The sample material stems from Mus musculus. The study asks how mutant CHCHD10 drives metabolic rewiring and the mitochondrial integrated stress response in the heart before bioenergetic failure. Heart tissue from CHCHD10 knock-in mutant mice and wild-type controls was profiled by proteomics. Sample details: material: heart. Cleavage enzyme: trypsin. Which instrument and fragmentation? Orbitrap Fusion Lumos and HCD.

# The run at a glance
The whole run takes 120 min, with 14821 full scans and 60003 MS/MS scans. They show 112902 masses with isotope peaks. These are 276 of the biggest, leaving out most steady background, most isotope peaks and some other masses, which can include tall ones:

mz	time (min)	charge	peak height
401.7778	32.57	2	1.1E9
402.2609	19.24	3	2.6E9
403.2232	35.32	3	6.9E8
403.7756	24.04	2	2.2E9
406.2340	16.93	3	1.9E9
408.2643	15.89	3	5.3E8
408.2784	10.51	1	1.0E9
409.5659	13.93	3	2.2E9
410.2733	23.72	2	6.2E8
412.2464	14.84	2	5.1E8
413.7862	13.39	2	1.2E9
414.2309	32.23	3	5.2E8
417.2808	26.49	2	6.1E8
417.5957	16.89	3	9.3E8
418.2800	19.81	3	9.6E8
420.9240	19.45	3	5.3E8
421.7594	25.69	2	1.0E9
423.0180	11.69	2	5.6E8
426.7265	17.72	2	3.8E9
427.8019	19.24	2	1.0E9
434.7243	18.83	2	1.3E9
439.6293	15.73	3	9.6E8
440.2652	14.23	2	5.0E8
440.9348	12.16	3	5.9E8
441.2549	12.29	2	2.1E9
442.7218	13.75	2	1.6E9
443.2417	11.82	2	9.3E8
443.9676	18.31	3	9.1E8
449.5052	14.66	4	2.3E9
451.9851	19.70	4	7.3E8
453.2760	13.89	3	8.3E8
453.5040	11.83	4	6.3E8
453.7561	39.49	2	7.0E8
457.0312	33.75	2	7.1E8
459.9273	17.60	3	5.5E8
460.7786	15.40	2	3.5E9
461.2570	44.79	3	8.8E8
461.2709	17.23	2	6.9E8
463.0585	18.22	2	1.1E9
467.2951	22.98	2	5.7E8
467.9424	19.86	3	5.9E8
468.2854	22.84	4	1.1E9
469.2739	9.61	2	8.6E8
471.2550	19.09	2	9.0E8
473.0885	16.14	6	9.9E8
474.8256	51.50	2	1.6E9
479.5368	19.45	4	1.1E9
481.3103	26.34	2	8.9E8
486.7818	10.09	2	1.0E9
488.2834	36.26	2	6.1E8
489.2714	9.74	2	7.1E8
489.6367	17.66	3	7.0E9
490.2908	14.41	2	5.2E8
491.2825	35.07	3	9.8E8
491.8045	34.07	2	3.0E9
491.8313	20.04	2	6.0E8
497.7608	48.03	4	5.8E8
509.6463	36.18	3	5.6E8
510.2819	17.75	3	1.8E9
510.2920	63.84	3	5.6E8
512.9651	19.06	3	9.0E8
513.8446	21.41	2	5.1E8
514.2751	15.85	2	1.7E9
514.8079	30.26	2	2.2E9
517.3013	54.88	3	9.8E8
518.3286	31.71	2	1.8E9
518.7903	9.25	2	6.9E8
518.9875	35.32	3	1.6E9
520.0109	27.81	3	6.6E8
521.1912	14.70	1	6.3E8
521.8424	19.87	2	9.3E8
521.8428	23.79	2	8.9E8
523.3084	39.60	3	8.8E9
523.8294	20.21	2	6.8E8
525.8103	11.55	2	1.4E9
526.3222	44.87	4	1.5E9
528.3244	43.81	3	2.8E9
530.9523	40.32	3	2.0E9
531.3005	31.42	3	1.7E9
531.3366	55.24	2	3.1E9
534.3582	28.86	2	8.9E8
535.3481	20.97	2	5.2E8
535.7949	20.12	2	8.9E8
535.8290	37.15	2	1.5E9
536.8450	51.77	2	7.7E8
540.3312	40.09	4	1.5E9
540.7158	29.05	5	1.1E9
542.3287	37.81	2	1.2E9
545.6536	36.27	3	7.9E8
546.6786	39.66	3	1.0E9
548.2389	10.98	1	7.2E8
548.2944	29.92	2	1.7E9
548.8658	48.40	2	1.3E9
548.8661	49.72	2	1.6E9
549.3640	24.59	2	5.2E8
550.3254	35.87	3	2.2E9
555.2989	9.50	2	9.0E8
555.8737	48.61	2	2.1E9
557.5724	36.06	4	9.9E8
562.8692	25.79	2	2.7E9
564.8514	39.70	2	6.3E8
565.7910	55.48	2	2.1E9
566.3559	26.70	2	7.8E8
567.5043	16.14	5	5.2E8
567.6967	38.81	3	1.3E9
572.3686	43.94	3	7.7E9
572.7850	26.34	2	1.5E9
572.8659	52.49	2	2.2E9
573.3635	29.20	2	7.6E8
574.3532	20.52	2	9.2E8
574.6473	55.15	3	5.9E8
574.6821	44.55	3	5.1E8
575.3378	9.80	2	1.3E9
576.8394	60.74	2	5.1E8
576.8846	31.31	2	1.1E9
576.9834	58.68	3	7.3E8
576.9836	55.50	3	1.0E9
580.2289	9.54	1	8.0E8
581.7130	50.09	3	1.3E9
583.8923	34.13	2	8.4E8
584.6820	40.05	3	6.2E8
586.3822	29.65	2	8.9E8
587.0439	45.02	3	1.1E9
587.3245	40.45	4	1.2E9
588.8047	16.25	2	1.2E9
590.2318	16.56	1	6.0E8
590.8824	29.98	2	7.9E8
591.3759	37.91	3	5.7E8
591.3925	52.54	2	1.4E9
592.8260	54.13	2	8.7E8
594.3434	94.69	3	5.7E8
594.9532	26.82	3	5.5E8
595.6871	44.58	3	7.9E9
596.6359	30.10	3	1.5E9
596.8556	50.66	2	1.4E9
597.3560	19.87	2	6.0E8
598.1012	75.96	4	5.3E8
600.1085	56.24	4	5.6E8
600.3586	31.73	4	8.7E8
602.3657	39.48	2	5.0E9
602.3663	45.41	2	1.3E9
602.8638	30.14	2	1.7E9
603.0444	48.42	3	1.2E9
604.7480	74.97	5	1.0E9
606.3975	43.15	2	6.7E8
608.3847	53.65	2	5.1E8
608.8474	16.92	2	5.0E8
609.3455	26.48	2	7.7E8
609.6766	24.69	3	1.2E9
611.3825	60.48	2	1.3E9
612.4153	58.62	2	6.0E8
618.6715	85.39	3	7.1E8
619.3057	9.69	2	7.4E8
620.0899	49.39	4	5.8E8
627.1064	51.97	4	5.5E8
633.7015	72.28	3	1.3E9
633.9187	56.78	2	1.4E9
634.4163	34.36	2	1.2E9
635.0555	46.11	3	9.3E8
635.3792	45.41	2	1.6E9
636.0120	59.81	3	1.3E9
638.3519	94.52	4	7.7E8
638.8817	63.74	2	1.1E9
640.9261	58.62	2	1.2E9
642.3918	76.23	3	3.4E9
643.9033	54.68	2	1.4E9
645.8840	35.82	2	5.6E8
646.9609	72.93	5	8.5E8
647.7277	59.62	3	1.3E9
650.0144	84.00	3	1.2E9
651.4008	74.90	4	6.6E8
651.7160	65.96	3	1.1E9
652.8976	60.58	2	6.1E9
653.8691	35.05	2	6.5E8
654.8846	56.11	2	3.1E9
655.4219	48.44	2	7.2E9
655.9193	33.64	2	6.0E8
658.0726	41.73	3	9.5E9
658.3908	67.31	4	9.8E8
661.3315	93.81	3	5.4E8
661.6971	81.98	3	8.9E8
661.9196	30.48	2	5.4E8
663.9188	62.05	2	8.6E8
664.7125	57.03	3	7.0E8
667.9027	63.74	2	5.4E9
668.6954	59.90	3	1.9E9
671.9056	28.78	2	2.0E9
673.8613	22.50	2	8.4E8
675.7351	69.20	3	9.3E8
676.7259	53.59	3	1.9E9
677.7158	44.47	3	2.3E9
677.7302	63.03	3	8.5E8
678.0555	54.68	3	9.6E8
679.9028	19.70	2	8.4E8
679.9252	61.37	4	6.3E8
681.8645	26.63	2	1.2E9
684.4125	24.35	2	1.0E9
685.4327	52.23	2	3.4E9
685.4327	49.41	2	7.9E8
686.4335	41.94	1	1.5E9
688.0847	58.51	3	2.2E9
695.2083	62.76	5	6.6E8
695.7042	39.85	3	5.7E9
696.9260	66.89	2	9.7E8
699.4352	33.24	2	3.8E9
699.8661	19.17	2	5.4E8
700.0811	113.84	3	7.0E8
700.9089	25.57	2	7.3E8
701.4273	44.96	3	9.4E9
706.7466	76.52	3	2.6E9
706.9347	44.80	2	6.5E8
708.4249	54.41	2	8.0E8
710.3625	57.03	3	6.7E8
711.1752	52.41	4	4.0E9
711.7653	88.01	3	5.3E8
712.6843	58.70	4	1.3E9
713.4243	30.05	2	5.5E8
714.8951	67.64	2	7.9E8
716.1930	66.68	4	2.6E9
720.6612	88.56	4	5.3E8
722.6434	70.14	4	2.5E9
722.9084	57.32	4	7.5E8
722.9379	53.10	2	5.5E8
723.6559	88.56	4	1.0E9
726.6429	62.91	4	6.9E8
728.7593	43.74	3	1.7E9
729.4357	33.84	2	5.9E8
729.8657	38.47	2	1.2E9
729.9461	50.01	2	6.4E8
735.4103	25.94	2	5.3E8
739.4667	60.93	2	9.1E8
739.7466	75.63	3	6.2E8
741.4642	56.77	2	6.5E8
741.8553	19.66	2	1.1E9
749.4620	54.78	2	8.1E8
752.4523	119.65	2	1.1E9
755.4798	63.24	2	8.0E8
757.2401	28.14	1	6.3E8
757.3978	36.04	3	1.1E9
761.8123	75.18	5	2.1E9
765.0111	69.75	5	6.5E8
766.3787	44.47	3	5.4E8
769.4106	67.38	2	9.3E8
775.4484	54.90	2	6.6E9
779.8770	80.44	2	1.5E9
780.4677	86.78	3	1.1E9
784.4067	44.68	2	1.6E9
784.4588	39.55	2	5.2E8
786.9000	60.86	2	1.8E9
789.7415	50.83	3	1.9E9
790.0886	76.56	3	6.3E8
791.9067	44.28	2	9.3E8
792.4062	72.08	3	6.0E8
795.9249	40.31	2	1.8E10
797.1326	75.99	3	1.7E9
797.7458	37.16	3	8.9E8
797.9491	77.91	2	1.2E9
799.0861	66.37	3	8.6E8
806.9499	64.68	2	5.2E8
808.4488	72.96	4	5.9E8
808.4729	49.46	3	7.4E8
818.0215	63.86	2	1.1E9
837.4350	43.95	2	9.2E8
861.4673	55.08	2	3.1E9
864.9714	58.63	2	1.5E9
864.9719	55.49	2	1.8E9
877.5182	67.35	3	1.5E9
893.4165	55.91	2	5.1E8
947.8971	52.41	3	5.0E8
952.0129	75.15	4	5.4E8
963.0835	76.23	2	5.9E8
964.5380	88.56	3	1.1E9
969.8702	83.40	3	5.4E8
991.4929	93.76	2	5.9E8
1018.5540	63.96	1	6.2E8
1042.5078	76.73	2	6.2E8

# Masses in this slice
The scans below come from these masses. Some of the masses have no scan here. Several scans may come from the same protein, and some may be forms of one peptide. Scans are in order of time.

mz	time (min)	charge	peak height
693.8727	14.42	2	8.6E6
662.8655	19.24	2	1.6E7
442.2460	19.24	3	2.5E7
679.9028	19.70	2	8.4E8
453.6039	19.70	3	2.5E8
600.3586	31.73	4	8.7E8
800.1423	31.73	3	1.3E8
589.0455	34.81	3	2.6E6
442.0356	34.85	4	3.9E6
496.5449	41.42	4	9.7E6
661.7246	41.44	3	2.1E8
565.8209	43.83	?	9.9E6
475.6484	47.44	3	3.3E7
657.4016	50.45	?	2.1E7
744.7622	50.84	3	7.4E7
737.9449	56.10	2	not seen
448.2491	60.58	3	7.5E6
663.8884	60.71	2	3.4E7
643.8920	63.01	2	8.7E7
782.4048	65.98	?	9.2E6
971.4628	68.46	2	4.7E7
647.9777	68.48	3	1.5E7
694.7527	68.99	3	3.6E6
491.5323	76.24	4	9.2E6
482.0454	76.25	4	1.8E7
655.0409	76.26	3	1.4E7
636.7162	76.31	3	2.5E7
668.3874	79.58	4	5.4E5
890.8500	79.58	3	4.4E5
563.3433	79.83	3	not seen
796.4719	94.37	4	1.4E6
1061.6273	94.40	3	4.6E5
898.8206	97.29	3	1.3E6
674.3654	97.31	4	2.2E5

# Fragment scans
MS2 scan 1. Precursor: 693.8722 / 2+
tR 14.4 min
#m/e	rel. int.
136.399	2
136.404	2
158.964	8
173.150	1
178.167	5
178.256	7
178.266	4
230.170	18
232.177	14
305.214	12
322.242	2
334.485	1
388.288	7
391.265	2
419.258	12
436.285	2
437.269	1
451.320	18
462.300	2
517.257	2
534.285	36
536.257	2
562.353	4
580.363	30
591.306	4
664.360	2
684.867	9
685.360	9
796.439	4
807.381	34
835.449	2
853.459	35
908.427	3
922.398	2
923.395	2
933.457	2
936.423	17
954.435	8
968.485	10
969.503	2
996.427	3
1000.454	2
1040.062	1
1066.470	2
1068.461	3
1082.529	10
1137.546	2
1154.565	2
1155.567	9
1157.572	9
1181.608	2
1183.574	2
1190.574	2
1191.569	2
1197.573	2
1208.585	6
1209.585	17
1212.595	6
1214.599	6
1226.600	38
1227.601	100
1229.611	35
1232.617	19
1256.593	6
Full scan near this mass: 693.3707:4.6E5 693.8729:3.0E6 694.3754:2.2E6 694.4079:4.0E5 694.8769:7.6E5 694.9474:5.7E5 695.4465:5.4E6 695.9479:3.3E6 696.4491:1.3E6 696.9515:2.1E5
Interpretation: [+304.2071]-NDGTDEK[+304.2071]
Confidence: 95%
Assigned peaks: 534.285 = b2, 853.459 = y5, 807.381 = b5, 580.363 = y2, 451.320 = y1, 936.423 = b6, 305.214 = cleaved tag, 419.258 = b1, 968.485 = y6, 684.867 = parent-H2O^2, 685.360 = parent-NH3^2, 562.353 = y2-H2O, 591.306 = b3, 796.439 = y4, 908.427 = a6, 391.265 = a1, 835.449 = y5-H2O, 517.257 = b2-NH3

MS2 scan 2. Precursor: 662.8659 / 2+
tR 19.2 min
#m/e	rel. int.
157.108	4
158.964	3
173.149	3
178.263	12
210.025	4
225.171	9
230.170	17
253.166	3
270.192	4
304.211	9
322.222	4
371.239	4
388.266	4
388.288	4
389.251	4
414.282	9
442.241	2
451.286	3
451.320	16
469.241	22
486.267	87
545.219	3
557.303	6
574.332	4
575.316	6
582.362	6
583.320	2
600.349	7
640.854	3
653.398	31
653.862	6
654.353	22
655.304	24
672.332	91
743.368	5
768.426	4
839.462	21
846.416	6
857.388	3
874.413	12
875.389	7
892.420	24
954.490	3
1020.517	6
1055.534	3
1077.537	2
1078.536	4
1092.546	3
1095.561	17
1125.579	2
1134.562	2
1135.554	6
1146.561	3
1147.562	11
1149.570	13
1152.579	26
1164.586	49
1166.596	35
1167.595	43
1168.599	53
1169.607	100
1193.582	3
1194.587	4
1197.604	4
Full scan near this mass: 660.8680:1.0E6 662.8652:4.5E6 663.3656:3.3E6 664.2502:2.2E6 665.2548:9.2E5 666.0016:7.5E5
Interpretation: RLTDADAMK[+304.2071]
Confidence: 99%
Assigned peaks: 672.332 = b6, 486.267 = b4, 653.398 = y3, 655.304 = b6-NH3, 654.353 = parent-NH3^2, 469.241 = b4-NH3, 839.462 = y5, 451.320 = y1, 874.413 = b8, 653.862 = parent-H2O^2, 557.303 = b5, 846.416 = a8, 582.362 = y2, 743.368 = b7, 768.426 = y4, 371.239 = b3, 270.192 = b2, 1055.534 = y7, 253.166 = b2-NH3, 954.490 = y6, 857.388 = b8-NH3

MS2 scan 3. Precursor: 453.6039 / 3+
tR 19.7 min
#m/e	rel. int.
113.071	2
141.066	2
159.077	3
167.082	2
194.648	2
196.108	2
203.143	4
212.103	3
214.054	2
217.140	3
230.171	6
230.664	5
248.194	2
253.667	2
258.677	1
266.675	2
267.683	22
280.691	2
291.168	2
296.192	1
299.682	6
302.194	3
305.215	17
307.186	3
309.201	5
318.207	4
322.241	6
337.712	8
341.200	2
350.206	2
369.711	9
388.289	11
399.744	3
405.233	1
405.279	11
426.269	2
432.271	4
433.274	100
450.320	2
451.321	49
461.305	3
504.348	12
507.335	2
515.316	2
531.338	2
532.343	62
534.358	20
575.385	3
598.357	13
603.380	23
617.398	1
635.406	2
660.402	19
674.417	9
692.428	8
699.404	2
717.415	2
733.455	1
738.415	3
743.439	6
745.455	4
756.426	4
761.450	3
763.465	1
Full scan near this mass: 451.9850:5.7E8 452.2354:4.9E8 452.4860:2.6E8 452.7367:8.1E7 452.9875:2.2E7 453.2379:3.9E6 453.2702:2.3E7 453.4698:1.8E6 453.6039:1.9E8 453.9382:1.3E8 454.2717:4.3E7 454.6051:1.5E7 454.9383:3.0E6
Interpretation: [+304.2071]-QVAGTM[+15.9949]K[+304.2071]
Confidence: 99%
Assigned peaks: 433.274 = b1, 532.343 = b2, 451.321 = y1, 603.380 = b3, 267.683 = y2-CH4SO^2, 534.358 = y2-CH4SO, 660.402 = b4, 305.215 = cleaved tag, 598.357 = y2, 504.348 = a2, 405.279 = a1, 369.711 = y4-H2O^2, 692.428 = y4-CH4SO, 299.682 = y2^2, 743.439 = b5-H2O, 432.271 = parent-CH4SO^3, 318.207 = y3-CH4SO^2, 756.426 = y4, 159.077 = internal GT, 575.385 = a3, 738.415 = y4-H2O, 761.450 = b5, 635.406 = y3-CH4SO, 350.206 = y3^2, 291.168 = y2-NH3^2, 341.200 = y3-H2O^2, 141.066 = internal GT-H2O, 515.316 = b2-NH3, 699.404 = y3, 405.233 = y5-H2O^2, 733.455 = a5, 763.465 = y5-CH4SO

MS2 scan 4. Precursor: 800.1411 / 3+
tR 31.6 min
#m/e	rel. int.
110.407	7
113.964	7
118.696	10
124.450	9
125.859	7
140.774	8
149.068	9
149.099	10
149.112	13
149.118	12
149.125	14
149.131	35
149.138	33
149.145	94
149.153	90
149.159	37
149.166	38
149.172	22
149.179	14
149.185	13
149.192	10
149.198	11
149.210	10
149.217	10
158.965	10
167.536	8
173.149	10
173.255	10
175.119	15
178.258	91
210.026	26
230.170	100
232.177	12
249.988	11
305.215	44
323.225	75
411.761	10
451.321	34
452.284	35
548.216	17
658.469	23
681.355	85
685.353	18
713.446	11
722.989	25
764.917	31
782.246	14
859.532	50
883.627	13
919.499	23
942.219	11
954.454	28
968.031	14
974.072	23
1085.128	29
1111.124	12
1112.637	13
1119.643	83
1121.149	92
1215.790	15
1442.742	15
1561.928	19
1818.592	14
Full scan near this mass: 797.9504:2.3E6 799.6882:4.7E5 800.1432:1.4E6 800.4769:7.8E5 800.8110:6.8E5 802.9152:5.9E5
Interpretation: [+304.2071]-FNDGTDEK[+304.2071]K[+304.2071]K[+304.2071]
Confidence: 99%
Assigned peaks: 681.355 = b3, 859.532 = y7^2, 305.215 = cleaved tag, 452.284 = b1, 451.321 = y1, 954.454 = b6, 722.989 = y4^2, 974.072 = y9^2, 658.469 = y3^2, 883.627 = y2

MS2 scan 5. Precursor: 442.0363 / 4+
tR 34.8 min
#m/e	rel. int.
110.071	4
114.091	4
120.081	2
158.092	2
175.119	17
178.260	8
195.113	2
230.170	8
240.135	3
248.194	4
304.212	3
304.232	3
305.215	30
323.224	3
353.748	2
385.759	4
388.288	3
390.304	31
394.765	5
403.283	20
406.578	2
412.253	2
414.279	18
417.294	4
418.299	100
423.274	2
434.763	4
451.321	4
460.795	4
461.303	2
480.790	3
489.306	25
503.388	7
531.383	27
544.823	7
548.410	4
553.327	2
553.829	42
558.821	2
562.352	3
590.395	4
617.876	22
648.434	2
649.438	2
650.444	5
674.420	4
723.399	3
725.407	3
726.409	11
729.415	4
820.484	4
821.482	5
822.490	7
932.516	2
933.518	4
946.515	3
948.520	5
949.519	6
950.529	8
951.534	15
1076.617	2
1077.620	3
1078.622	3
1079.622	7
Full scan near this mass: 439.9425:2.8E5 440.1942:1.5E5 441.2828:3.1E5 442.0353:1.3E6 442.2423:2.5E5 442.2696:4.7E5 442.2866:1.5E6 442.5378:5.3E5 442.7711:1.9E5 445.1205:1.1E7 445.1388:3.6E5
Interpretation: LIK[+304.2071]EGDVVK[+304.2071]R
Confidence: 99%
Assigned peaks: 553.829 = y7^2, 305.215 = cleaved tag, 489.306 = y6^2, 403.283 = y4^2, 175.119 = y1, 544.823 = y7-H2O^2, 394.765 = b4^2, 590.395 = y2-NH3, 385.759 = b4-H2O^2, 460.795 = y5^2, 304.212 = y2^2, 480.790 = b6^2, 353.748 = y3^2, 423.274 = b5^2, 158.092 = y1-NH3

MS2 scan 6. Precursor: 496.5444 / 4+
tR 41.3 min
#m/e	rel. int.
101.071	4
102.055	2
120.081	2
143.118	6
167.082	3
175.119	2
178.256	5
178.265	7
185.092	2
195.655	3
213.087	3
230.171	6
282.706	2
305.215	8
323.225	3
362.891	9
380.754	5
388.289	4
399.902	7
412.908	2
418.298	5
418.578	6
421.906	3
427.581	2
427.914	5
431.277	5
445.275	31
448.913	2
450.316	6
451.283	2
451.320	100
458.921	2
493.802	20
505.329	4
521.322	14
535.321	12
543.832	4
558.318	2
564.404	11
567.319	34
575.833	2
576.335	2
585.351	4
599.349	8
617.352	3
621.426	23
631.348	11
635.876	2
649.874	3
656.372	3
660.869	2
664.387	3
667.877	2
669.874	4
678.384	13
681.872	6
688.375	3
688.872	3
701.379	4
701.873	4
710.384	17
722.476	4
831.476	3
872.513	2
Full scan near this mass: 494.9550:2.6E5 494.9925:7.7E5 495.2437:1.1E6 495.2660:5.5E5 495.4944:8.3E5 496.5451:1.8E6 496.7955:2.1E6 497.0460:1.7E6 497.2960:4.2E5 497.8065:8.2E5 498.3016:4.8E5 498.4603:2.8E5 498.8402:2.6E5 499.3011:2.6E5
Interpretation: [+304.2071]-ISVREPM[+15.9949]QTGIK[+304.2071]
Confidence: 99%
Assigned peaks: 451.320 = y1, 567.319 = b7^2, 445.275 = b5^2, 621.426 = y3, 493.802 = b6^2, 710.384 = b10^2, 631.348 = b8^2, 564.404 = y2, 305.215 = cleaved tag, 681.872 = b9^2, 418.298 = b1, 380.754 = b4^2, 505.329 = b2, 101.071 = immonium Q, 722.476 = y4, 701.873 = b10-NH3^2, 701.379 = b10-H2O^2, 558.318 = b7-H2O^2, 872.513 = b5-NH3, 282.706 = y2^2, 102.055 = immonium E

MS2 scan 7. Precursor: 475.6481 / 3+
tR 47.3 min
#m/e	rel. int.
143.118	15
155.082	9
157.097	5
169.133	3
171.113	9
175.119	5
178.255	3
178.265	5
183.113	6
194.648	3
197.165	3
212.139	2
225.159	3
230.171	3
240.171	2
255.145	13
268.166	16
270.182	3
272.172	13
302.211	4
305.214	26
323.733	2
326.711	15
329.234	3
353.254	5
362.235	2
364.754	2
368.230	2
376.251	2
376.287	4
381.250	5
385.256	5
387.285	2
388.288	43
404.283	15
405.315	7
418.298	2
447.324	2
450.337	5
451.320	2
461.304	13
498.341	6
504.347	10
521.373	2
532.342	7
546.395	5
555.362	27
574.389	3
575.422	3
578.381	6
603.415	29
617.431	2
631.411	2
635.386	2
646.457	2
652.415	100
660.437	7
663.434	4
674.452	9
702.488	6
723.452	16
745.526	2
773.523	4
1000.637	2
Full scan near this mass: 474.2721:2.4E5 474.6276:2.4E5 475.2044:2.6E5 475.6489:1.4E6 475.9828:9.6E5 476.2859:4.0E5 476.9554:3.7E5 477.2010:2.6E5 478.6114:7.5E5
Interpretation: VGLK[+304.2071]APGIIPR
Confidence: 99%
Assigned peaks: 652.415 = y6, 603.415 = internal GLK[+304.2071], 555.362 = y5, 305.214 = cleaved tag, 268.166 = internal PGI, 723.452 = y7, 143.118 = internal GL-CO, 326.711 = y6^2, 255.145 = y2-NH3, 272.172 = y2, 504.347 = internal K[+304.2071]A, 155.082 = internal PG, 674.452 = internal GLK[+304.2071]A, 171.113 = internal GL, 498.341 = y4, 702.488 = b4, 578.381 = y8^2, 175.119 = y1, 546.395 = internal LK[+304.2071], 381.250 = internal PGII, 157.097 = b2, 385.256 = y3, 663.434 = y10^2, 773.523 = b5, 270.182 = b3, 368.230 = y3-NH3, 635.386 = y6-NH3, 745.526 = a5, 617.431 = internal LK[+304.2071]A

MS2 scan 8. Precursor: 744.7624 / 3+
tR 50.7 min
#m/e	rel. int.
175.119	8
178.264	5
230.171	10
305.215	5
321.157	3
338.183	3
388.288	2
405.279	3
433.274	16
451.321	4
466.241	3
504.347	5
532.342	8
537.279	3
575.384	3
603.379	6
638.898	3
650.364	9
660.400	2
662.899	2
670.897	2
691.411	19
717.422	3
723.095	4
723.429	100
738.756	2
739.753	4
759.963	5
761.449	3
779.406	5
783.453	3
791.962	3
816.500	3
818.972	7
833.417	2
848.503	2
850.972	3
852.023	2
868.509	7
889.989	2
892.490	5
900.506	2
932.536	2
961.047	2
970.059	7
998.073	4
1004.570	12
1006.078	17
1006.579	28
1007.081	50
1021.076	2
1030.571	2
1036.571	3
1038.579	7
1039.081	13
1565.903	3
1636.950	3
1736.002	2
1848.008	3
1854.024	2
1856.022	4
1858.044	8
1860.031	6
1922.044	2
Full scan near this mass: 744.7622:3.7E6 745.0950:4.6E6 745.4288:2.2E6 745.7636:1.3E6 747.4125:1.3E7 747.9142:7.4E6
Relative to scan 3, the neutral mass is about 873.48 Da heavier. The peaks in common include that scan's b1, b2, b3, b4 and b5.
Interpretation: [+304.2071]-QVAGTM[+15.9949]K[+304.2071]LELAQYR
Confidence: 99%
Assigned peaks: 723.429 = parent-CH4SO^3, 433.274 = b1, 650.364 = y5, 532.342 = b2, 175.119 = y1, 818.972 = y12-CH4SO^2, 868.509 = y13-CH4SO^2, 603.379 = b3, 504.347 = a2, 305.215 = cleaved tag, 892.490 = y7, 779.406 = y6, 783.453 = b9-NH3^2, 537.279 = y4, 405.279 = a1, 791.962 = b9^2, 1565.903 = y11-CH4SO, 850.972 = y12^2, 321.157 = y2-NH3, 575.384 = a3, 466.241 = y3, 761.449 = b5, 338.183 = y2, 1021.076 = b13-NH3^2, 738.756 = parent-H2O^3, 900.506 = y13^2, 660.400 = b4, 1736.002 = y13-CH4SO, 662.899 = y8^2, 848.503 = b10^2, 670.897 = b7^2

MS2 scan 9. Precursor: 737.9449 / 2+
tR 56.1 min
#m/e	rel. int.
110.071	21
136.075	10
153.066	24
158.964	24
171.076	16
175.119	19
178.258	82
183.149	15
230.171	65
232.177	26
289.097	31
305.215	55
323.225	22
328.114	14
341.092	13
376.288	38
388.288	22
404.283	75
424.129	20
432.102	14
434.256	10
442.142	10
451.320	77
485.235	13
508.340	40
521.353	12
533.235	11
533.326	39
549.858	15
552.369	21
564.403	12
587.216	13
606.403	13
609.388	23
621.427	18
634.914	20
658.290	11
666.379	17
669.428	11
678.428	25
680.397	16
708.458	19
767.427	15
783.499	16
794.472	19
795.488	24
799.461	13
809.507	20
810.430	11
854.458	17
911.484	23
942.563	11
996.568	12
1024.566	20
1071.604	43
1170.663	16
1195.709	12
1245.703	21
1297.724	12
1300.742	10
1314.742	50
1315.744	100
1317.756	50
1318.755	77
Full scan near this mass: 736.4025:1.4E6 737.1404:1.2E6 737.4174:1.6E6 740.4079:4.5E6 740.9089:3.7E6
Interpretation: [+304.2071]-VEFSSGLK[+304.2071]
Confidence: 99%
Assigned peaks: 451.320 = y1, 404.283 = b1, 305.215 = cleaved tag, 1071.604 = y7, 533.326 = b2, 376.288 = a1, 795.488 = y5, 911.484 = b6, 1024.566 = b7, 708.458 = y4, 621.427 = y3, 854.458 = b5, 680.397 = b3, 767.427 = b4, 564.403 = y2, 996.568 = a7, 942.563 = y6

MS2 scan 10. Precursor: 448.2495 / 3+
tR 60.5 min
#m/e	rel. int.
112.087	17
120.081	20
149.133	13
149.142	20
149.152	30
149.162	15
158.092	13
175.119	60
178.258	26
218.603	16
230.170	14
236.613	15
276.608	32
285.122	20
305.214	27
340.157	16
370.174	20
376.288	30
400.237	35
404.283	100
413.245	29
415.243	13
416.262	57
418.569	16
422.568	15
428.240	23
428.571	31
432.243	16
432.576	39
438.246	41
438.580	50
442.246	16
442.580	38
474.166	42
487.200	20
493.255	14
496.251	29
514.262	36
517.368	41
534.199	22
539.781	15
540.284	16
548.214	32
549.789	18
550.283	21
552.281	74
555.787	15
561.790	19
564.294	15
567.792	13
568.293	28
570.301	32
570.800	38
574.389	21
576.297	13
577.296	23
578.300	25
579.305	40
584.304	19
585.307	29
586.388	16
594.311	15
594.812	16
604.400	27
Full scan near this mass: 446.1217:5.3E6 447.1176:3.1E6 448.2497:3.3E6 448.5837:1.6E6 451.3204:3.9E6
Interpretation: [+304.2071]-VLSIGDGIAR with a calcium ion in place of two protons (+37.947 Da); the site is not settled
Confidence: 90%
Assigned peaks: 404.283 = b1, 175.119 = y1, 416.262 = y4, 517.368 = b2, 276.608 = y5-NH3^2, 376.288 = a1, 305.214 = cleaved tag, 604.400 = b3, 285.122 = y5^2, 370.174 = y7^2, 112.087 = immonium R-NH3, 586.388 = b3-H2O, 442.246 = parent-H2O^3, 158.092 = y1-NH3

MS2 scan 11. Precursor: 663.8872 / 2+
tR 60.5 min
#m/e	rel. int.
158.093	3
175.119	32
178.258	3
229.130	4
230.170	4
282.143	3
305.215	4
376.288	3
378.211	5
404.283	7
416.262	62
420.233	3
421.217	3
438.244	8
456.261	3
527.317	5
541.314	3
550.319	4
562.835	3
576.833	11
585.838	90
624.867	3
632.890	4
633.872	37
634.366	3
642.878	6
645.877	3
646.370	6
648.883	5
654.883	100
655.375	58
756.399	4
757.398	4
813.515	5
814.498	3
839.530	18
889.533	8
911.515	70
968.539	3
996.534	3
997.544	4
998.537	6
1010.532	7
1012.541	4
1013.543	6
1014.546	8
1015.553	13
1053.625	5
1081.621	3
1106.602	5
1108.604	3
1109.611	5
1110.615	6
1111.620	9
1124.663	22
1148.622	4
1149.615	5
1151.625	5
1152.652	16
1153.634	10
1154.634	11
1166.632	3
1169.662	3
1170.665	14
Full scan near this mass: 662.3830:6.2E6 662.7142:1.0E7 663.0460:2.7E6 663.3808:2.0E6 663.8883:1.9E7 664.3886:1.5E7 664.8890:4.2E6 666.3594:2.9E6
Relative to scan 10, this peptide measures about 15.97 Da lighter. Recurring here: scan 10's b1, y1 and y4.
Interpretation: [+304.2071]-VLSIGDGIAR with a sodium ion in place of a proton (+21.982 Da); the site is not settled
Confidence: 90%
Assigned peaks: 654.883 = parent-H2O^2, 911.515 = b6, 416.262 = y4, 655.375 = parent-NH3^2, 175.119 = y1, 1124.663 = a9, 1152.652 = b9, 404.283 = b1, 1053.625 = a8, 229.130 = y2-NH3, 305.215 = cleaved tag, 968.539 = b7, 158.093 = y1-NH3, 1081.621 = b8, 376.288 = a1

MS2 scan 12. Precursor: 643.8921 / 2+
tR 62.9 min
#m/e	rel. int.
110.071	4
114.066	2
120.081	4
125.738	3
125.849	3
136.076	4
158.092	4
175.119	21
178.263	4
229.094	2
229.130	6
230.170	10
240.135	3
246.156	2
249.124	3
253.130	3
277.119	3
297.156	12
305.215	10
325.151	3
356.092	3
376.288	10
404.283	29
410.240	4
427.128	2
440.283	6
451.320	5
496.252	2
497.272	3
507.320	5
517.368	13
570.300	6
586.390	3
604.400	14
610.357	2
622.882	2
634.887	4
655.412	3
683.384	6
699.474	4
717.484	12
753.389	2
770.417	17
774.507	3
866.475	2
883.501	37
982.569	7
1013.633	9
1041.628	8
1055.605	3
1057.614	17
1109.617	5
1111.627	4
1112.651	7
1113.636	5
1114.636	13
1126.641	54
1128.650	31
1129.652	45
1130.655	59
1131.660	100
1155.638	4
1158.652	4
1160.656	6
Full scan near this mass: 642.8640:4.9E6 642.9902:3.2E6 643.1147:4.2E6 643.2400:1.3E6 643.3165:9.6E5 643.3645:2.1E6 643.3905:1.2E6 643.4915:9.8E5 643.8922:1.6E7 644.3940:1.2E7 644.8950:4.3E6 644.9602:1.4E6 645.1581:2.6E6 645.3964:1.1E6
Relative to scan 11, the neutral mass is about 39.99 Da lighter. Shared peaks include that scan's b1 and y1. Shifted by that mass: scan 11's b8 to 1041.628.
Interpretation: [+304.2071]-VLSIGD[-18.0106]GIAR
Confidence: 85%
Assigned peaks: 883.501 = y9, 404.283 = b1, 175.119 = y1, 770.417 = y8, 604.400 = b3, 517.368 = b2, 717.484 = b4, 376.288 = a1, 305.215 = cleaved tag, 1013.633 = a8, 1041.628 = b8, 229.130 = y2-NH3, 570.300 = y6, 683.384 = y7, 158.092 = y1-NH3, 699.474 = b4-H2O, 634.887 = parent-H2O^2, 586.390 = b3-H2O, 774.507 = b5, 325.151 = internal IGD[-18.0106]G, 866.475 = y9-NH3, 496.252 = y5-NH3, 246.156 = y2, 753.389 = y8-NH3

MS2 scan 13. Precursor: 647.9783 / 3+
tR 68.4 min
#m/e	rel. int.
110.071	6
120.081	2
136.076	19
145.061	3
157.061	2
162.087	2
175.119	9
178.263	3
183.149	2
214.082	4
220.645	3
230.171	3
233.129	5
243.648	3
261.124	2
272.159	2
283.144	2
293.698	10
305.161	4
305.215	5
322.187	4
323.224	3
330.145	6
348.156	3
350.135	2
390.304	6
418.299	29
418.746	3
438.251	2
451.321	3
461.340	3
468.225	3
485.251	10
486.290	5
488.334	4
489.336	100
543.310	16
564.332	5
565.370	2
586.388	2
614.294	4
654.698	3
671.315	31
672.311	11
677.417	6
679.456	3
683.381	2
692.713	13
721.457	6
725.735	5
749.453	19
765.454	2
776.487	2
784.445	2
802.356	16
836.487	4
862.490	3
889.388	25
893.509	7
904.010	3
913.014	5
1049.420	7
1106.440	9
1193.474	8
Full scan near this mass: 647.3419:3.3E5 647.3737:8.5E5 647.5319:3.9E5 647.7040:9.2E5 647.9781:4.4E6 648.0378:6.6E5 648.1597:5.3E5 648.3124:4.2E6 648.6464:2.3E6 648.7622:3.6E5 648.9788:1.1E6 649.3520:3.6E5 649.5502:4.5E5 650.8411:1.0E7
Interpretation: [+304.2071]-LAPYSGC[+57.0215]SMGEYFR
Confidence: 99%
Assigned peaks: 489.336 = b2, 671.315 = y5, 418.299 = b1, 889.388 = y7, 749.453 = b4, 136.076 = immonium Y, 802.356 = y6, 485.251 = y3, 1106.440 = y9, 175.119 = y1, 1193.474 = y10, 893.509 = b6, 1049.420 = y8, 390.304 = a1, 721.457 = a4, 330.145 = internal PYS-H2O, 305.215 = cleaved tag, 233.129 = internal PY-CO, 836.487 = b5, 305.161 = y2-NH3, 322.187 = y2, 614.294 = y4, 461.340 = a2, 348.156 = internal PYS, 145.061 = internal SG, 468.225 = y3-NH3, 350.135 = internal GEY, 261.124 = internal PY, 120.081 = immonium F, 586.388 = b3

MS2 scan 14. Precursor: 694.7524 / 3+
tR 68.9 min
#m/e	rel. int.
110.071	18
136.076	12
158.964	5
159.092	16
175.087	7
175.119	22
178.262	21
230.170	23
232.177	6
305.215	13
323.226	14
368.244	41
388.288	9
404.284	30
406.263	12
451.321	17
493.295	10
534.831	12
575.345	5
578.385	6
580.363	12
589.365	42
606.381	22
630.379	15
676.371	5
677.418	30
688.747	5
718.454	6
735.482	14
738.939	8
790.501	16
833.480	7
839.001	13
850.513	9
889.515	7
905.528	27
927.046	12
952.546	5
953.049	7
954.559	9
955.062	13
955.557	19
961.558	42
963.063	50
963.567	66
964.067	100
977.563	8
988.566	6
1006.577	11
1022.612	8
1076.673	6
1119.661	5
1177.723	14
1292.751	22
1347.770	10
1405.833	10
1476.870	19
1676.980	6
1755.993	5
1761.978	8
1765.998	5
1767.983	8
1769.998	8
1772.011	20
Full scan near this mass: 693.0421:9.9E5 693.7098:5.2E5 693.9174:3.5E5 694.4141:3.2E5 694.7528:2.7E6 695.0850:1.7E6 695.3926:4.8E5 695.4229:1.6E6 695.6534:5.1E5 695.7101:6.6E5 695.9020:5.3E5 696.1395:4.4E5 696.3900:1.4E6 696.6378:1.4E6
Interpretation: [+304.2071]-TSIAIDTIIN[+0.9840]QK[+304.2071]R
Confidence: 99%
Assigned peaks: 589.365 = y7^2, 368.244 = y3^2, 677.418 = b4, 905.528 = b6, 1292.751 = y8, 606.381 = b3, 175.119 = y1, 1476.870 = y10, 790.501 = b5, 1177.723 = y7, 735.482 = y3, 839.001 = y12^2, 305.215 = cleaved tag, 580.363 = y7-H2O^2, 406.263 = b1, 1006.577 = b7, 493.295 = b2, 1347.770 = b10, 1405.833 = y9, 850.513 = y4, 738.939 = y10^2, 833.480 = y4-NH3, 988.566 = b7-H2O, 1076.673 = y6, 1676.980 = y12, 718.454 = y3-NH3, 578.385 = a3, 688.747 = parent-H2O^3, 1119.661 = b8

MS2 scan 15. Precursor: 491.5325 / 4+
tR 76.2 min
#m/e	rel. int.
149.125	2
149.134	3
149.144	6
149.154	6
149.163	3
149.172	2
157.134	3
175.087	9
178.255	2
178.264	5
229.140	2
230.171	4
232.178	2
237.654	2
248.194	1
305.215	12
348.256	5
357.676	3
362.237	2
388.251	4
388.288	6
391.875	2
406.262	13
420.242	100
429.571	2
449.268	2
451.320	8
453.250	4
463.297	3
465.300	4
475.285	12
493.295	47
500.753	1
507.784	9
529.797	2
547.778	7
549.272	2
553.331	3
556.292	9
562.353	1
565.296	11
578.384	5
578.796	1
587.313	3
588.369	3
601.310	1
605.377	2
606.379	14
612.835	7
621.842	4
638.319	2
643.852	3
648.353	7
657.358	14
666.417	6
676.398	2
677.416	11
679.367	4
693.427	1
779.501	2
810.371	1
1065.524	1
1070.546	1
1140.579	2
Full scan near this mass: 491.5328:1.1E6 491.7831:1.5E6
Compared with scan 14, the neutral mass is about 119.13 Da lighter. Shared peaks include scan 14's b1, b2, b3 and b4. Moved by the same mass, divided by the ion's charge: that scan's y10^2 to 679.367 (y9^2 here).
Interpretation: [+304.2071]-TSIAIDTIINQK[+304.2071] and a calcium ion in place of two protons (+37.947 Da), position not fixed by the fragments
Confidence: 90%
Assigned peaks: 493.295 = b2, 606.379 = b3, 406.262 = b1, 475.285 = b2-H2O, 305.215 = cleaved tag, 677.416 = b4, 451.320 = y1, 578.384 = a3, 465.300 = a2, 679.367 = y9^2, 643.852 = y8^2, 588.369 = b3-H2O, 587.313 = y7^2, 676.398 = y3-NH3, 562.353 = y2-NH3, 578.796 = y7-NH3^2, 693.427 = y3

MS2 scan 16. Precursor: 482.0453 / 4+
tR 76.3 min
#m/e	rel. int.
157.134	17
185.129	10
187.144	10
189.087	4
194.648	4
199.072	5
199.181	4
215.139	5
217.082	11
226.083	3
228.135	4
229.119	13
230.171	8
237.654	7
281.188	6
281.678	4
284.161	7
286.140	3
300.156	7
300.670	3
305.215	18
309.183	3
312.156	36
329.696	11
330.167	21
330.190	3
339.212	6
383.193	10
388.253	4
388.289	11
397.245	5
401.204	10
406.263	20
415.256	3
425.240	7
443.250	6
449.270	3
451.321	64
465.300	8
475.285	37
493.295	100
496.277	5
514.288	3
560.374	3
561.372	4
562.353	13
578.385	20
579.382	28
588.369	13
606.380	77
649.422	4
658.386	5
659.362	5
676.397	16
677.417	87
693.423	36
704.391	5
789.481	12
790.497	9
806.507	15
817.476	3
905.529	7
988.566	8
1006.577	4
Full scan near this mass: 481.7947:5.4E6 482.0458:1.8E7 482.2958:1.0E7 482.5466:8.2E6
Relative to scan 15, the neutral mass is about 37.95 Da lighter. Shared peaks include scan 15's b1, b2, b3, b4, y1 and y3.
Interpretation: [+304.2071]-TSIAIDTIINQK[+304.2071]
Confidence: 99%
Assigned peaks: 493.295 = b2, 677.417 = b4, 606.380 = b3, 451.321 = y1, 475.285 = b2-H2O, 312.156 = internal IDT-H2O, 693.423 = y3, 579.382 = y2, 330.167 = internal IDT, 406.263 = b1, 578.385 = a3, 305.215 = cleaved tag, 157.134 = internal IA-CO, 676.397 = y3-NH3, 806.507 = y4, 229.119 = internal ID, 562.353 = y2-NH3, 588.369 = b3-H2O, 789.481 = y4-NH3, 217.082 = internal DT, 185.129 = internal IA, 187.144 = internal TI-CO, 401.204 = internal AIDT, 790.497 = b5, 988.566 = b7-H2O, 465.300 = a2, 300.156 = internal AID, 905.529 = b6, 443.250 = internal IDTI, 199.072 = internal DT-H2O, 215.139 = internal TI, 649.422 = a4, 1006.577 = b7, 561.372 = y2-H2O, 281.678 = y2-NH3^2, 228.135 = internal IN, 189.087 = internal DT-CO

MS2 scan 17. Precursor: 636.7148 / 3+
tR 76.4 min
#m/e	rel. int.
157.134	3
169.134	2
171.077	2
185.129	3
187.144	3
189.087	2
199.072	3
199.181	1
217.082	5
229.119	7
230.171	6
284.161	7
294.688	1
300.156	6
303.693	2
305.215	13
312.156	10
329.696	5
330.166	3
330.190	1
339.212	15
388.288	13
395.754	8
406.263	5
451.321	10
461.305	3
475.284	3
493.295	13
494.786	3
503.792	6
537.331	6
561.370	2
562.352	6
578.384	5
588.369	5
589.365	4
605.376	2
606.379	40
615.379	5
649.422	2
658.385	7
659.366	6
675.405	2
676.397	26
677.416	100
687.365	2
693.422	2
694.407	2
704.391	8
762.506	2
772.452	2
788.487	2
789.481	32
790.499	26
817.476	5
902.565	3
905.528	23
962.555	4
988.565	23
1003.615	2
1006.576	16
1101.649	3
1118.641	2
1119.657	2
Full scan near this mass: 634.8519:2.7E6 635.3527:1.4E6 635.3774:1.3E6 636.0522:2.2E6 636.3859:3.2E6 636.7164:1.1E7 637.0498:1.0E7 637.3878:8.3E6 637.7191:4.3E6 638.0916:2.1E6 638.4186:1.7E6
Against scan 16, the neutral mass is about 17.03 Da lighter. Recurring here: scan 16's b1, b2, b3, b4, b5, b6, b7 and y1. Shifted by that mass: that scan's y3 to 676.397, y4 to 789.481.
Interpretation: [+304.2071]-TSIAIDTIIN[-17.0265]QK[+304.2071]
Confidence: 65%
Other contenders: [+304.2071]-TSIAIDTIINQ[-17.0265]K[+304.2071], probability 10%
These differ only in where the modification sits.
Assigned peaks (first sequence): 677.416 = b4, 606.379 = b3, 789.481 = y4, 676.397 = y3, 790.499 = b5, 905.528 = b6, 988.565 = b7-H2O, 1006.576 = b7, 493.295 = b2, 305.215 = cleaved tag, 312.156 = internal IDT-H2O, 451.321 = y1, 229.119 = internal ID, 658.385 = y3-H2O, 300.156 = internal AID, 562.352 = y2-NH3, 659.366 = y3-NH3, 578.384 = a3, 406.263 = b1, 217.082 = internal DT, 588.369 = b3-H2O, 475.284 = b2-H2O, 1101.649 = b8-H2O, 185.129 = internal IA, 199.072 = internal DT-H2O, 902.565 = y5, 157.134 = internal IA-CO, 330.166 = internal IDT, 649.422 = a4, 561.370 = y2-H2O, 1119.657 = b8, 762.506 = a5, 1118.641 = y7, 189.087 = internal DT-CO, 772.452 = y4-NH3, 1003.615 = y6, 330.190 = y3-NH3^2

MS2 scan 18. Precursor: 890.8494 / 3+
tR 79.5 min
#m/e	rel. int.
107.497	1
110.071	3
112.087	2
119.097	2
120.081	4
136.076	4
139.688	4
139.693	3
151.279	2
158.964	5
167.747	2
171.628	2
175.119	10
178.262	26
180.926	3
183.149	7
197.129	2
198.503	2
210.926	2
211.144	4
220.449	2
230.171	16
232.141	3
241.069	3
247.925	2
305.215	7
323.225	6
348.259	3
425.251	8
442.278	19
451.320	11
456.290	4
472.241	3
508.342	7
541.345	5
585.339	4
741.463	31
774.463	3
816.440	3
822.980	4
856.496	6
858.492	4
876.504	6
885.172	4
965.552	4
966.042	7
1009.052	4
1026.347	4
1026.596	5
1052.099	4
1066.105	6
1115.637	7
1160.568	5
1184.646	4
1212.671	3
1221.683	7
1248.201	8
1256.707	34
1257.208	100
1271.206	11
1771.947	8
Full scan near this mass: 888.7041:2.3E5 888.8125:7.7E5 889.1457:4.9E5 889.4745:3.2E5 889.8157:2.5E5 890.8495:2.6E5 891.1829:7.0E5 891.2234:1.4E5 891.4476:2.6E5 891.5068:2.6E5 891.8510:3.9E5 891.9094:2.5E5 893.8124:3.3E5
Interpretation: ISVREPMQTGIK[+304.2071]AVDSLVPIGR
Confidence: 99%
Assigned peaks: 741.463 = y7, 442.278 = y4, 175.119 = y1, 425.251 = y4-NH3, 305.215 = cleaved tag, 856.496 = y8, 541.345 = y5, 1026.596 = y10, 456.290 = b4, 965.552 = b15^2, 1009.052 = b16^2, 585.339 = b5, 858.492 = b13^2, 822.980 = b12^2, 885.172 = parent-NH3^3, 232.141 = y2, 112.087 = immonium R-NH3

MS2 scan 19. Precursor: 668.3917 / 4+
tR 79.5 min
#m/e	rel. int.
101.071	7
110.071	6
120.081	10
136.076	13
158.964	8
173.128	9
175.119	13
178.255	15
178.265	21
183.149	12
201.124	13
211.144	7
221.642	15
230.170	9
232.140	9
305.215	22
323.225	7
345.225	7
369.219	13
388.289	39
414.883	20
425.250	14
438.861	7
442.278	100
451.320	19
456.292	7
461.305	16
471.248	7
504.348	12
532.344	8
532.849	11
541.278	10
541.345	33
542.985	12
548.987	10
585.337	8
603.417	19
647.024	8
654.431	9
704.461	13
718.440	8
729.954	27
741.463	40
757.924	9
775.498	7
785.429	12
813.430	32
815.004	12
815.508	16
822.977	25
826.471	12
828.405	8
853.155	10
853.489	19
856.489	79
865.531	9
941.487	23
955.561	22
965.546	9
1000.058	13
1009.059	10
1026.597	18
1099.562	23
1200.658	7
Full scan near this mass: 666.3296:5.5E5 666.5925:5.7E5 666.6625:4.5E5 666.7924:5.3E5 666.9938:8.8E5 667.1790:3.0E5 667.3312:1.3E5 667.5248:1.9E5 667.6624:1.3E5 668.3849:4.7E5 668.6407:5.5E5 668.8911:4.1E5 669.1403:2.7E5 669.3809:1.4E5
Same neutral mass as scan 18, at another charge and at about the same time. Shared peaks include that scan's b16^2, y1, y2, y4, y5, y7, y8 and y10.
Interpretation: ISVREPMQTGIK[+304.2071]AVDSLVPIGR
Confidence: 99%
Assigned peaks: 442.278 = y4, 856.489 = y8, 741.463 = y7, 541.345 = y5, 813.430 = b7, 729.954 = y11^2, 822.977 = b12^2, 941.487 = b8, 1099.562 = b10, 955.561 = y9, 305.215 = cleaved tag, 853.489 = y21^3+i, 603.417 = internal GIK[+304.2071], 1026.597 = y10, 815.508 = y13^2+i, 221.642 = y4^2, 425.250 = y4-NH3, 201.124 = b2, 175.119 = y1, 704.461 = internal TGIK[+304.2071], 1000.058 = b16-H2O^2, 815.004 = y13^2, 504.348 = internal K[+304.2071]A, 183.149 = internal PI-CO, 853.155 = y21^3, 541.278 = b10-H2O^2, 1009.059 = b16^2, 548.987 = b12^3, 865.531 = y14^2, 654.431 = y6, 173.128 = a2, 965.546 = b15^2, 232.140 = y2, 718.440 = internal K[+304.2071]AVD, 585.337 = b5, 471.248 = b8^2, 345.225 = y3, 211.144 = internal PI, 101.071 = immonium Q, 456.292 = b4

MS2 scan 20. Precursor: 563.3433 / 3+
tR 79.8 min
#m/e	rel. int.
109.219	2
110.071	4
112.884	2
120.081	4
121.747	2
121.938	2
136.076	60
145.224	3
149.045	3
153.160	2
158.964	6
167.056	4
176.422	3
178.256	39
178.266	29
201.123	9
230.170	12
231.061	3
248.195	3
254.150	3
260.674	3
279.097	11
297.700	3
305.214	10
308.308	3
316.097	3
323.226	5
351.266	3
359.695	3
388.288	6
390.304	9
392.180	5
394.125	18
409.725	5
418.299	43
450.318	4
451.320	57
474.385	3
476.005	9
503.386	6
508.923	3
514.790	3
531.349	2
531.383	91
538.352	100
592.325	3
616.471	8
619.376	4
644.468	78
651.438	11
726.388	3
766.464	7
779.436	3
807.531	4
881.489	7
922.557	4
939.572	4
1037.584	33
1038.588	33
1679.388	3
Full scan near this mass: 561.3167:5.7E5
Interpretation: [+304.2071]-LIIYDDLSK[+304.2071]
Confidence: 99%
Assigned peaks: 538.352 = y2, 531.383 = b2, 644.468 = b3, 136.076 = immonium Y, 451.320 = y1, 418.299 = b1, 1038.588 = b6+i, 1037.584 = b6, 394.125 = internal YDD, 279.097 = internal YD, 651.438 = y3, 305.214 = cleaved tag, 390.304 = a1, 201.123 = internal LS, 616.471 = a3, 881.489 = y5, 766.464 = y4, 503.386 = a2, 392.180 = internal IYD, 922.557 = b5, 807.531 = b4, 231.061 = internal DD, 260.674 = y2-H2O^2

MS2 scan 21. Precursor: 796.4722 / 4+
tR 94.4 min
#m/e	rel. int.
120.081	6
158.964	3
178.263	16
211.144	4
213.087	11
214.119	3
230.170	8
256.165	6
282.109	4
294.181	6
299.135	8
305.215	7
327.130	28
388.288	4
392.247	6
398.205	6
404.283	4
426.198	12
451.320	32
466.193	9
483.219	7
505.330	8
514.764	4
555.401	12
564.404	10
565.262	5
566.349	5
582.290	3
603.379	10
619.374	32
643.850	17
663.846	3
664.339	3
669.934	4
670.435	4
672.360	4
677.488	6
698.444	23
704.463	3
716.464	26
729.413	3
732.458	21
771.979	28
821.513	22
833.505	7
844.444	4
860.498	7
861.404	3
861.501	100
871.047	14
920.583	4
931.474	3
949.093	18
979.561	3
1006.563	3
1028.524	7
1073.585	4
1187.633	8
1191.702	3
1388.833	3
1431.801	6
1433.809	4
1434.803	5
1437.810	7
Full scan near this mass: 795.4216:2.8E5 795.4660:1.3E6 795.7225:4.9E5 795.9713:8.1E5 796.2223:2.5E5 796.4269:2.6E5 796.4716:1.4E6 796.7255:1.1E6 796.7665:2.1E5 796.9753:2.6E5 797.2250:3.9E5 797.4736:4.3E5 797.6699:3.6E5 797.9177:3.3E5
Interpretation: [+304.2071]-SLNLEPDNVGVVVFGNDK[+304.2071]LIK[+304.2071]
Confidence: 99%
Assigned peaks: 861.501 = b5, 451.320 = y1, 619.374 = b3, 327.130 = internal PDN, 771.979 = y8^2, 698.444 = y7^2, 821.513 = y9^2, 732.458 = b4, 949.093 = y12^2, 871.047 = y10^2, 555.401 = y4^2, 426.198 = internal PDNV, 213.087 = internal PD, 564.404 = y2, 1187.633 = b8, 505.330 = b2, 483.219 = internal PDNVG, 305.215 = cleaved tag, 833.505 = a5, 120.081 = immonium F, 677.488 = y3, 392.247 = b1, 256.165 = internal VGV, 670.435 = y6^2+i, 669.934 = y6^2, 1073.585 = b7, 920.583 = y11^2, 704.463 = a4, 582.290 = internal PDNVGV, 214.119 = internal NV

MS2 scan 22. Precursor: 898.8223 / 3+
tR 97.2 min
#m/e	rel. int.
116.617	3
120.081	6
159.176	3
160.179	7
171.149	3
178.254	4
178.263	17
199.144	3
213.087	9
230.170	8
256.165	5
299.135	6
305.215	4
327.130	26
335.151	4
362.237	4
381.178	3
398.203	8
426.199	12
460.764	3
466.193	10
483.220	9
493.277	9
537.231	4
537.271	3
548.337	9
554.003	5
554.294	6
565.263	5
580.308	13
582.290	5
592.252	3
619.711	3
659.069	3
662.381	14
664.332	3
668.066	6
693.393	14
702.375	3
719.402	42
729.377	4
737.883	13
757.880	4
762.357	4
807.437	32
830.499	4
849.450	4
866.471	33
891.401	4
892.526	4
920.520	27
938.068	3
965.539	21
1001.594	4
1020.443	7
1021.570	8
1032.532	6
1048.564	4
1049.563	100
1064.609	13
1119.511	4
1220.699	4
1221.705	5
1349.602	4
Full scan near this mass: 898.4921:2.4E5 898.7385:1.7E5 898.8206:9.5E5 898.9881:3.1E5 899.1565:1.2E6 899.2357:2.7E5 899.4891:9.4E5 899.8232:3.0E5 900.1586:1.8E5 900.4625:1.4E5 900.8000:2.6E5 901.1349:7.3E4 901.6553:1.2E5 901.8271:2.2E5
Interpretation: [+304.2071]-GMSLNLEPDNVGVVVFGND[-18.0106]K[+304.2071]
Confidence: 90%
Assigned peaks: 1049.563 = b7, 719.402 = y4, 866.471 = y5, 807.437 = b5, 920.520 = b6, 327.130 = internal PDN, 965.539 = y6, 693.393 = b4, 662.381 = y3, 1064.609 = y7, 580.308 = b3, 426.199 = internal PDNV, 483.220 = internal PDNVG, 213.087 = internal PD, 493.277 = b2, 548.337 = y2, 1021.570 = a7, 120.081 = immonium F, 1032.532 = b7-NH3, 256.165 = internal VGV, 1221.705 = y9+i, 582.290 = internal PDNVGV, 1220.699 = y9, 892.526 = a6, 305.215 = cleaved tag, 362.237 = b1, 849.450 = y5-NH3, 171.149 = internal VV-CO, 199.144 = internal VV, 702.375 = y4-NH3

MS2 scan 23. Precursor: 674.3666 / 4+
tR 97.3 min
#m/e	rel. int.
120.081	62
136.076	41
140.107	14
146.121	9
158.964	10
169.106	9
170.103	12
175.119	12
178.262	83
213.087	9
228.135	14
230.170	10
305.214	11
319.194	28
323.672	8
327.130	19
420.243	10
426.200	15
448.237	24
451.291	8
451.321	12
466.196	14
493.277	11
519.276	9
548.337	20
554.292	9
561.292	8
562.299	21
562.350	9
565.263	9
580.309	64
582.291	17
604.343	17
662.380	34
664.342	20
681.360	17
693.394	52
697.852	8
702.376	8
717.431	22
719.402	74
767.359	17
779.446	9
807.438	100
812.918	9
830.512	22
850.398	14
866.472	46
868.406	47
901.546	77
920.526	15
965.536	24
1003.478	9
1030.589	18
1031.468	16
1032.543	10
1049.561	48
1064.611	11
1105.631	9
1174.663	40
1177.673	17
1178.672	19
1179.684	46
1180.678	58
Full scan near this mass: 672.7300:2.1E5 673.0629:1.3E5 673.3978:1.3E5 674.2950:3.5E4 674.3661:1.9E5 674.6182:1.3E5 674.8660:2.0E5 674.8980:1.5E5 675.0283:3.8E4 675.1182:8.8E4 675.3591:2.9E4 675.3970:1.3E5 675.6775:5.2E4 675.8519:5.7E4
Same neutral mass as scan 22, at another charge and at about the same time. Shared peaks include that scan's b6, b7, y2, y3, y4, y5, y6 and y7.
Interpretation: [+304.2071]-GMSLNLEPDNVGVVVFGND[-18.0106]K[+304.2071]
Confidence: 90%
Assigned peaks: 807.438 = b5, 719.402 = y4, 580.309 = b3, 120.081 = immonium F, 693.394 = b4, 1049.561 = b7, 866.472 = y5, 662.380 = y3, 965.536 = y6, 562.299 = b3-H2O, 548.337 = y2, 327.130 = internal PDN, 582.291 = internal PDNVGV, 920.526 = b6, 426.200 = internal PDNV, 451.321 = y1, 493.277 = b2, 305.214 = cleaved tag, 1064.611 = y7, 1032.543 = b7-NH3, 779.446 = a5, 702.376 = y4-NH3

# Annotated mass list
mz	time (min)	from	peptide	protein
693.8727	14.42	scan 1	[+304.2071]-NDGTDEK[+304.2071]	Atp5f1a
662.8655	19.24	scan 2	RLTDADAMK[+304.2071]	Atp5f1a
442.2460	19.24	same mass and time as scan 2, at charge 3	RLTDADAMK[+304.2071]	Atp5f1a
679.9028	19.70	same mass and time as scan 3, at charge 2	[+304.2071]-QVAGTM[+15.9949]K[+304.2071]	Atp5f1a
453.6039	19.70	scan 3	[+304.2071]-QVAGTM[+15.9949]K[+304.2071]	Atp5f1a
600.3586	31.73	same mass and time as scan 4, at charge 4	[+304.2071]-FNDGTDEK[+304.2071]K[+304.2071]K[+304.2071]	Atp5f1a
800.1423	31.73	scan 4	[+304.2071]-FNDGTDEK[+304.2071]K[+304.2071]K[+304.2071]	Atp5f1a
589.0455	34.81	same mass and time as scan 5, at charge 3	LIK[+304.2071]EGDVVK[+304.2071]R	Atp5f1a
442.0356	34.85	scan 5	LIK[+304.2071]EGDVVK[+304.2071]R	Atp5f1a
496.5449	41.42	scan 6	[+304.2071]-ISVREPM[+15.9949]QTGIK[+304.2071]	Atp5f1a
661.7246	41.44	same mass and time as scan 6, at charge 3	[+304.2071]-ISVREPM[+15.9949]QTGIK[+304.2071]	Atp5f1a
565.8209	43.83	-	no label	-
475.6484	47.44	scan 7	VGLK[+304.2071]APGIIPR	Atp5f1a
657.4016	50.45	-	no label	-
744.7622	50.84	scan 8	[+304.2071]-QVAGTM[+15.9949]K[+304.2071]LELAQYR	Atp5f1a
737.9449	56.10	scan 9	[+304.2071]-VEFSSGLK[+304.2071]	Atp5f1a
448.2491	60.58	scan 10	[+304.2071]-VLSIGDGIAR + a calcium ion in place of two protons (+37.947 Da) (site open)	Atp5f1a
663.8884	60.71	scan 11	[+304.2071]-VLSIGDGIAR and a sodium ion in place of a proton (+21.982 Da), position not fixed by the fragments	Atp5f1a
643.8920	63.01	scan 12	[+304.2071]-VLSIGD[-18.0106]GIAR	Atp5f1a
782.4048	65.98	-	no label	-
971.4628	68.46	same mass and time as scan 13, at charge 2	[+304.2071]-LAPYSGC[+57.0215]SMGEYFR	Atp5f1a
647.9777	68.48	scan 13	[+304.2071]-LAPYSGC[+57.0215]SMGEYFR	Atp5f1a
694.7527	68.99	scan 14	[+304.2071]-TSIAIDTIIN[+0.9840]QK[+304.2071]R	Atp5f1a
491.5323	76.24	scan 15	[+304.2071]-TSIAIDTIINQK[+304.2071] and a calcium ion in place of two protons (+37.947 Da), position not fixed by the fragments	Atp5f1a
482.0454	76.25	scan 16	[+304.2071]-TSIAIDTIINQK[+304.2071]	Atp5f1a
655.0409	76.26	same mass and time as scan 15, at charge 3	[+304.2071]-TSIAIDTIINQK[+304.2071] + a calcium ion in place of two protons (+37.947 Da) (site open)	Atp5f1a
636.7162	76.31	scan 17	[+304.2071]-TSIAIDTIIN[-17.0265]QK[+304.2071] (uncertain)	Atp5f1a, if the peptide is right
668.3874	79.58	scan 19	ISVREPMQTGIK[+304.2071]AVDSLVPIGR	Atp5f1a
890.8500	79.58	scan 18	ISVREPMQTGIK[+304.2071]AVDSLVPIGR	Atp5f1a
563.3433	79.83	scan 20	[+304.2071]-LIIYDDLSK[+304.2071]	Atp5f1a
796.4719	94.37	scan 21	[+304.2071]-SLNLEPDNVGVVVFGNDK[+304.2071]LIK[+304.2071]	Atp5f1a
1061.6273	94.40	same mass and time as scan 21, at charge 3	[+304.2071]-SLNLEPDNVGVVVFGNDK[+304.2071]LIK[+304.2071]	Atp5f1a
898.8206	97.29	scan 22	[+304.2071]-GMSLNLEPDNVGVVVFGND[-18.0106]K[+304.2071]	Atp5f1a
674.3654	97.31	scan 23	[+304.2071]-GMSLNLEPDNVGVVVFGND[-18.0106]K[+304.2071]	Atp5f1a

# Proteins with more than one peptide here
- Scans 1, 2, 3, 4, 5, 6, 7, 8, 9, 10, 11, 12, 13, 14, 15, 16, 18, 19, 20, 21, 22 and 23: 17 peptides of ATP synthase F(1) complex subunit alpha, mitochondrial (Atp5f1a, Q03265). These scans cover residues 74-83, 96-133, 172-204, 219-241, 262-270, 288-301, 308-316 and 428-441 of its 553 residues. Scan 17 may belong here too.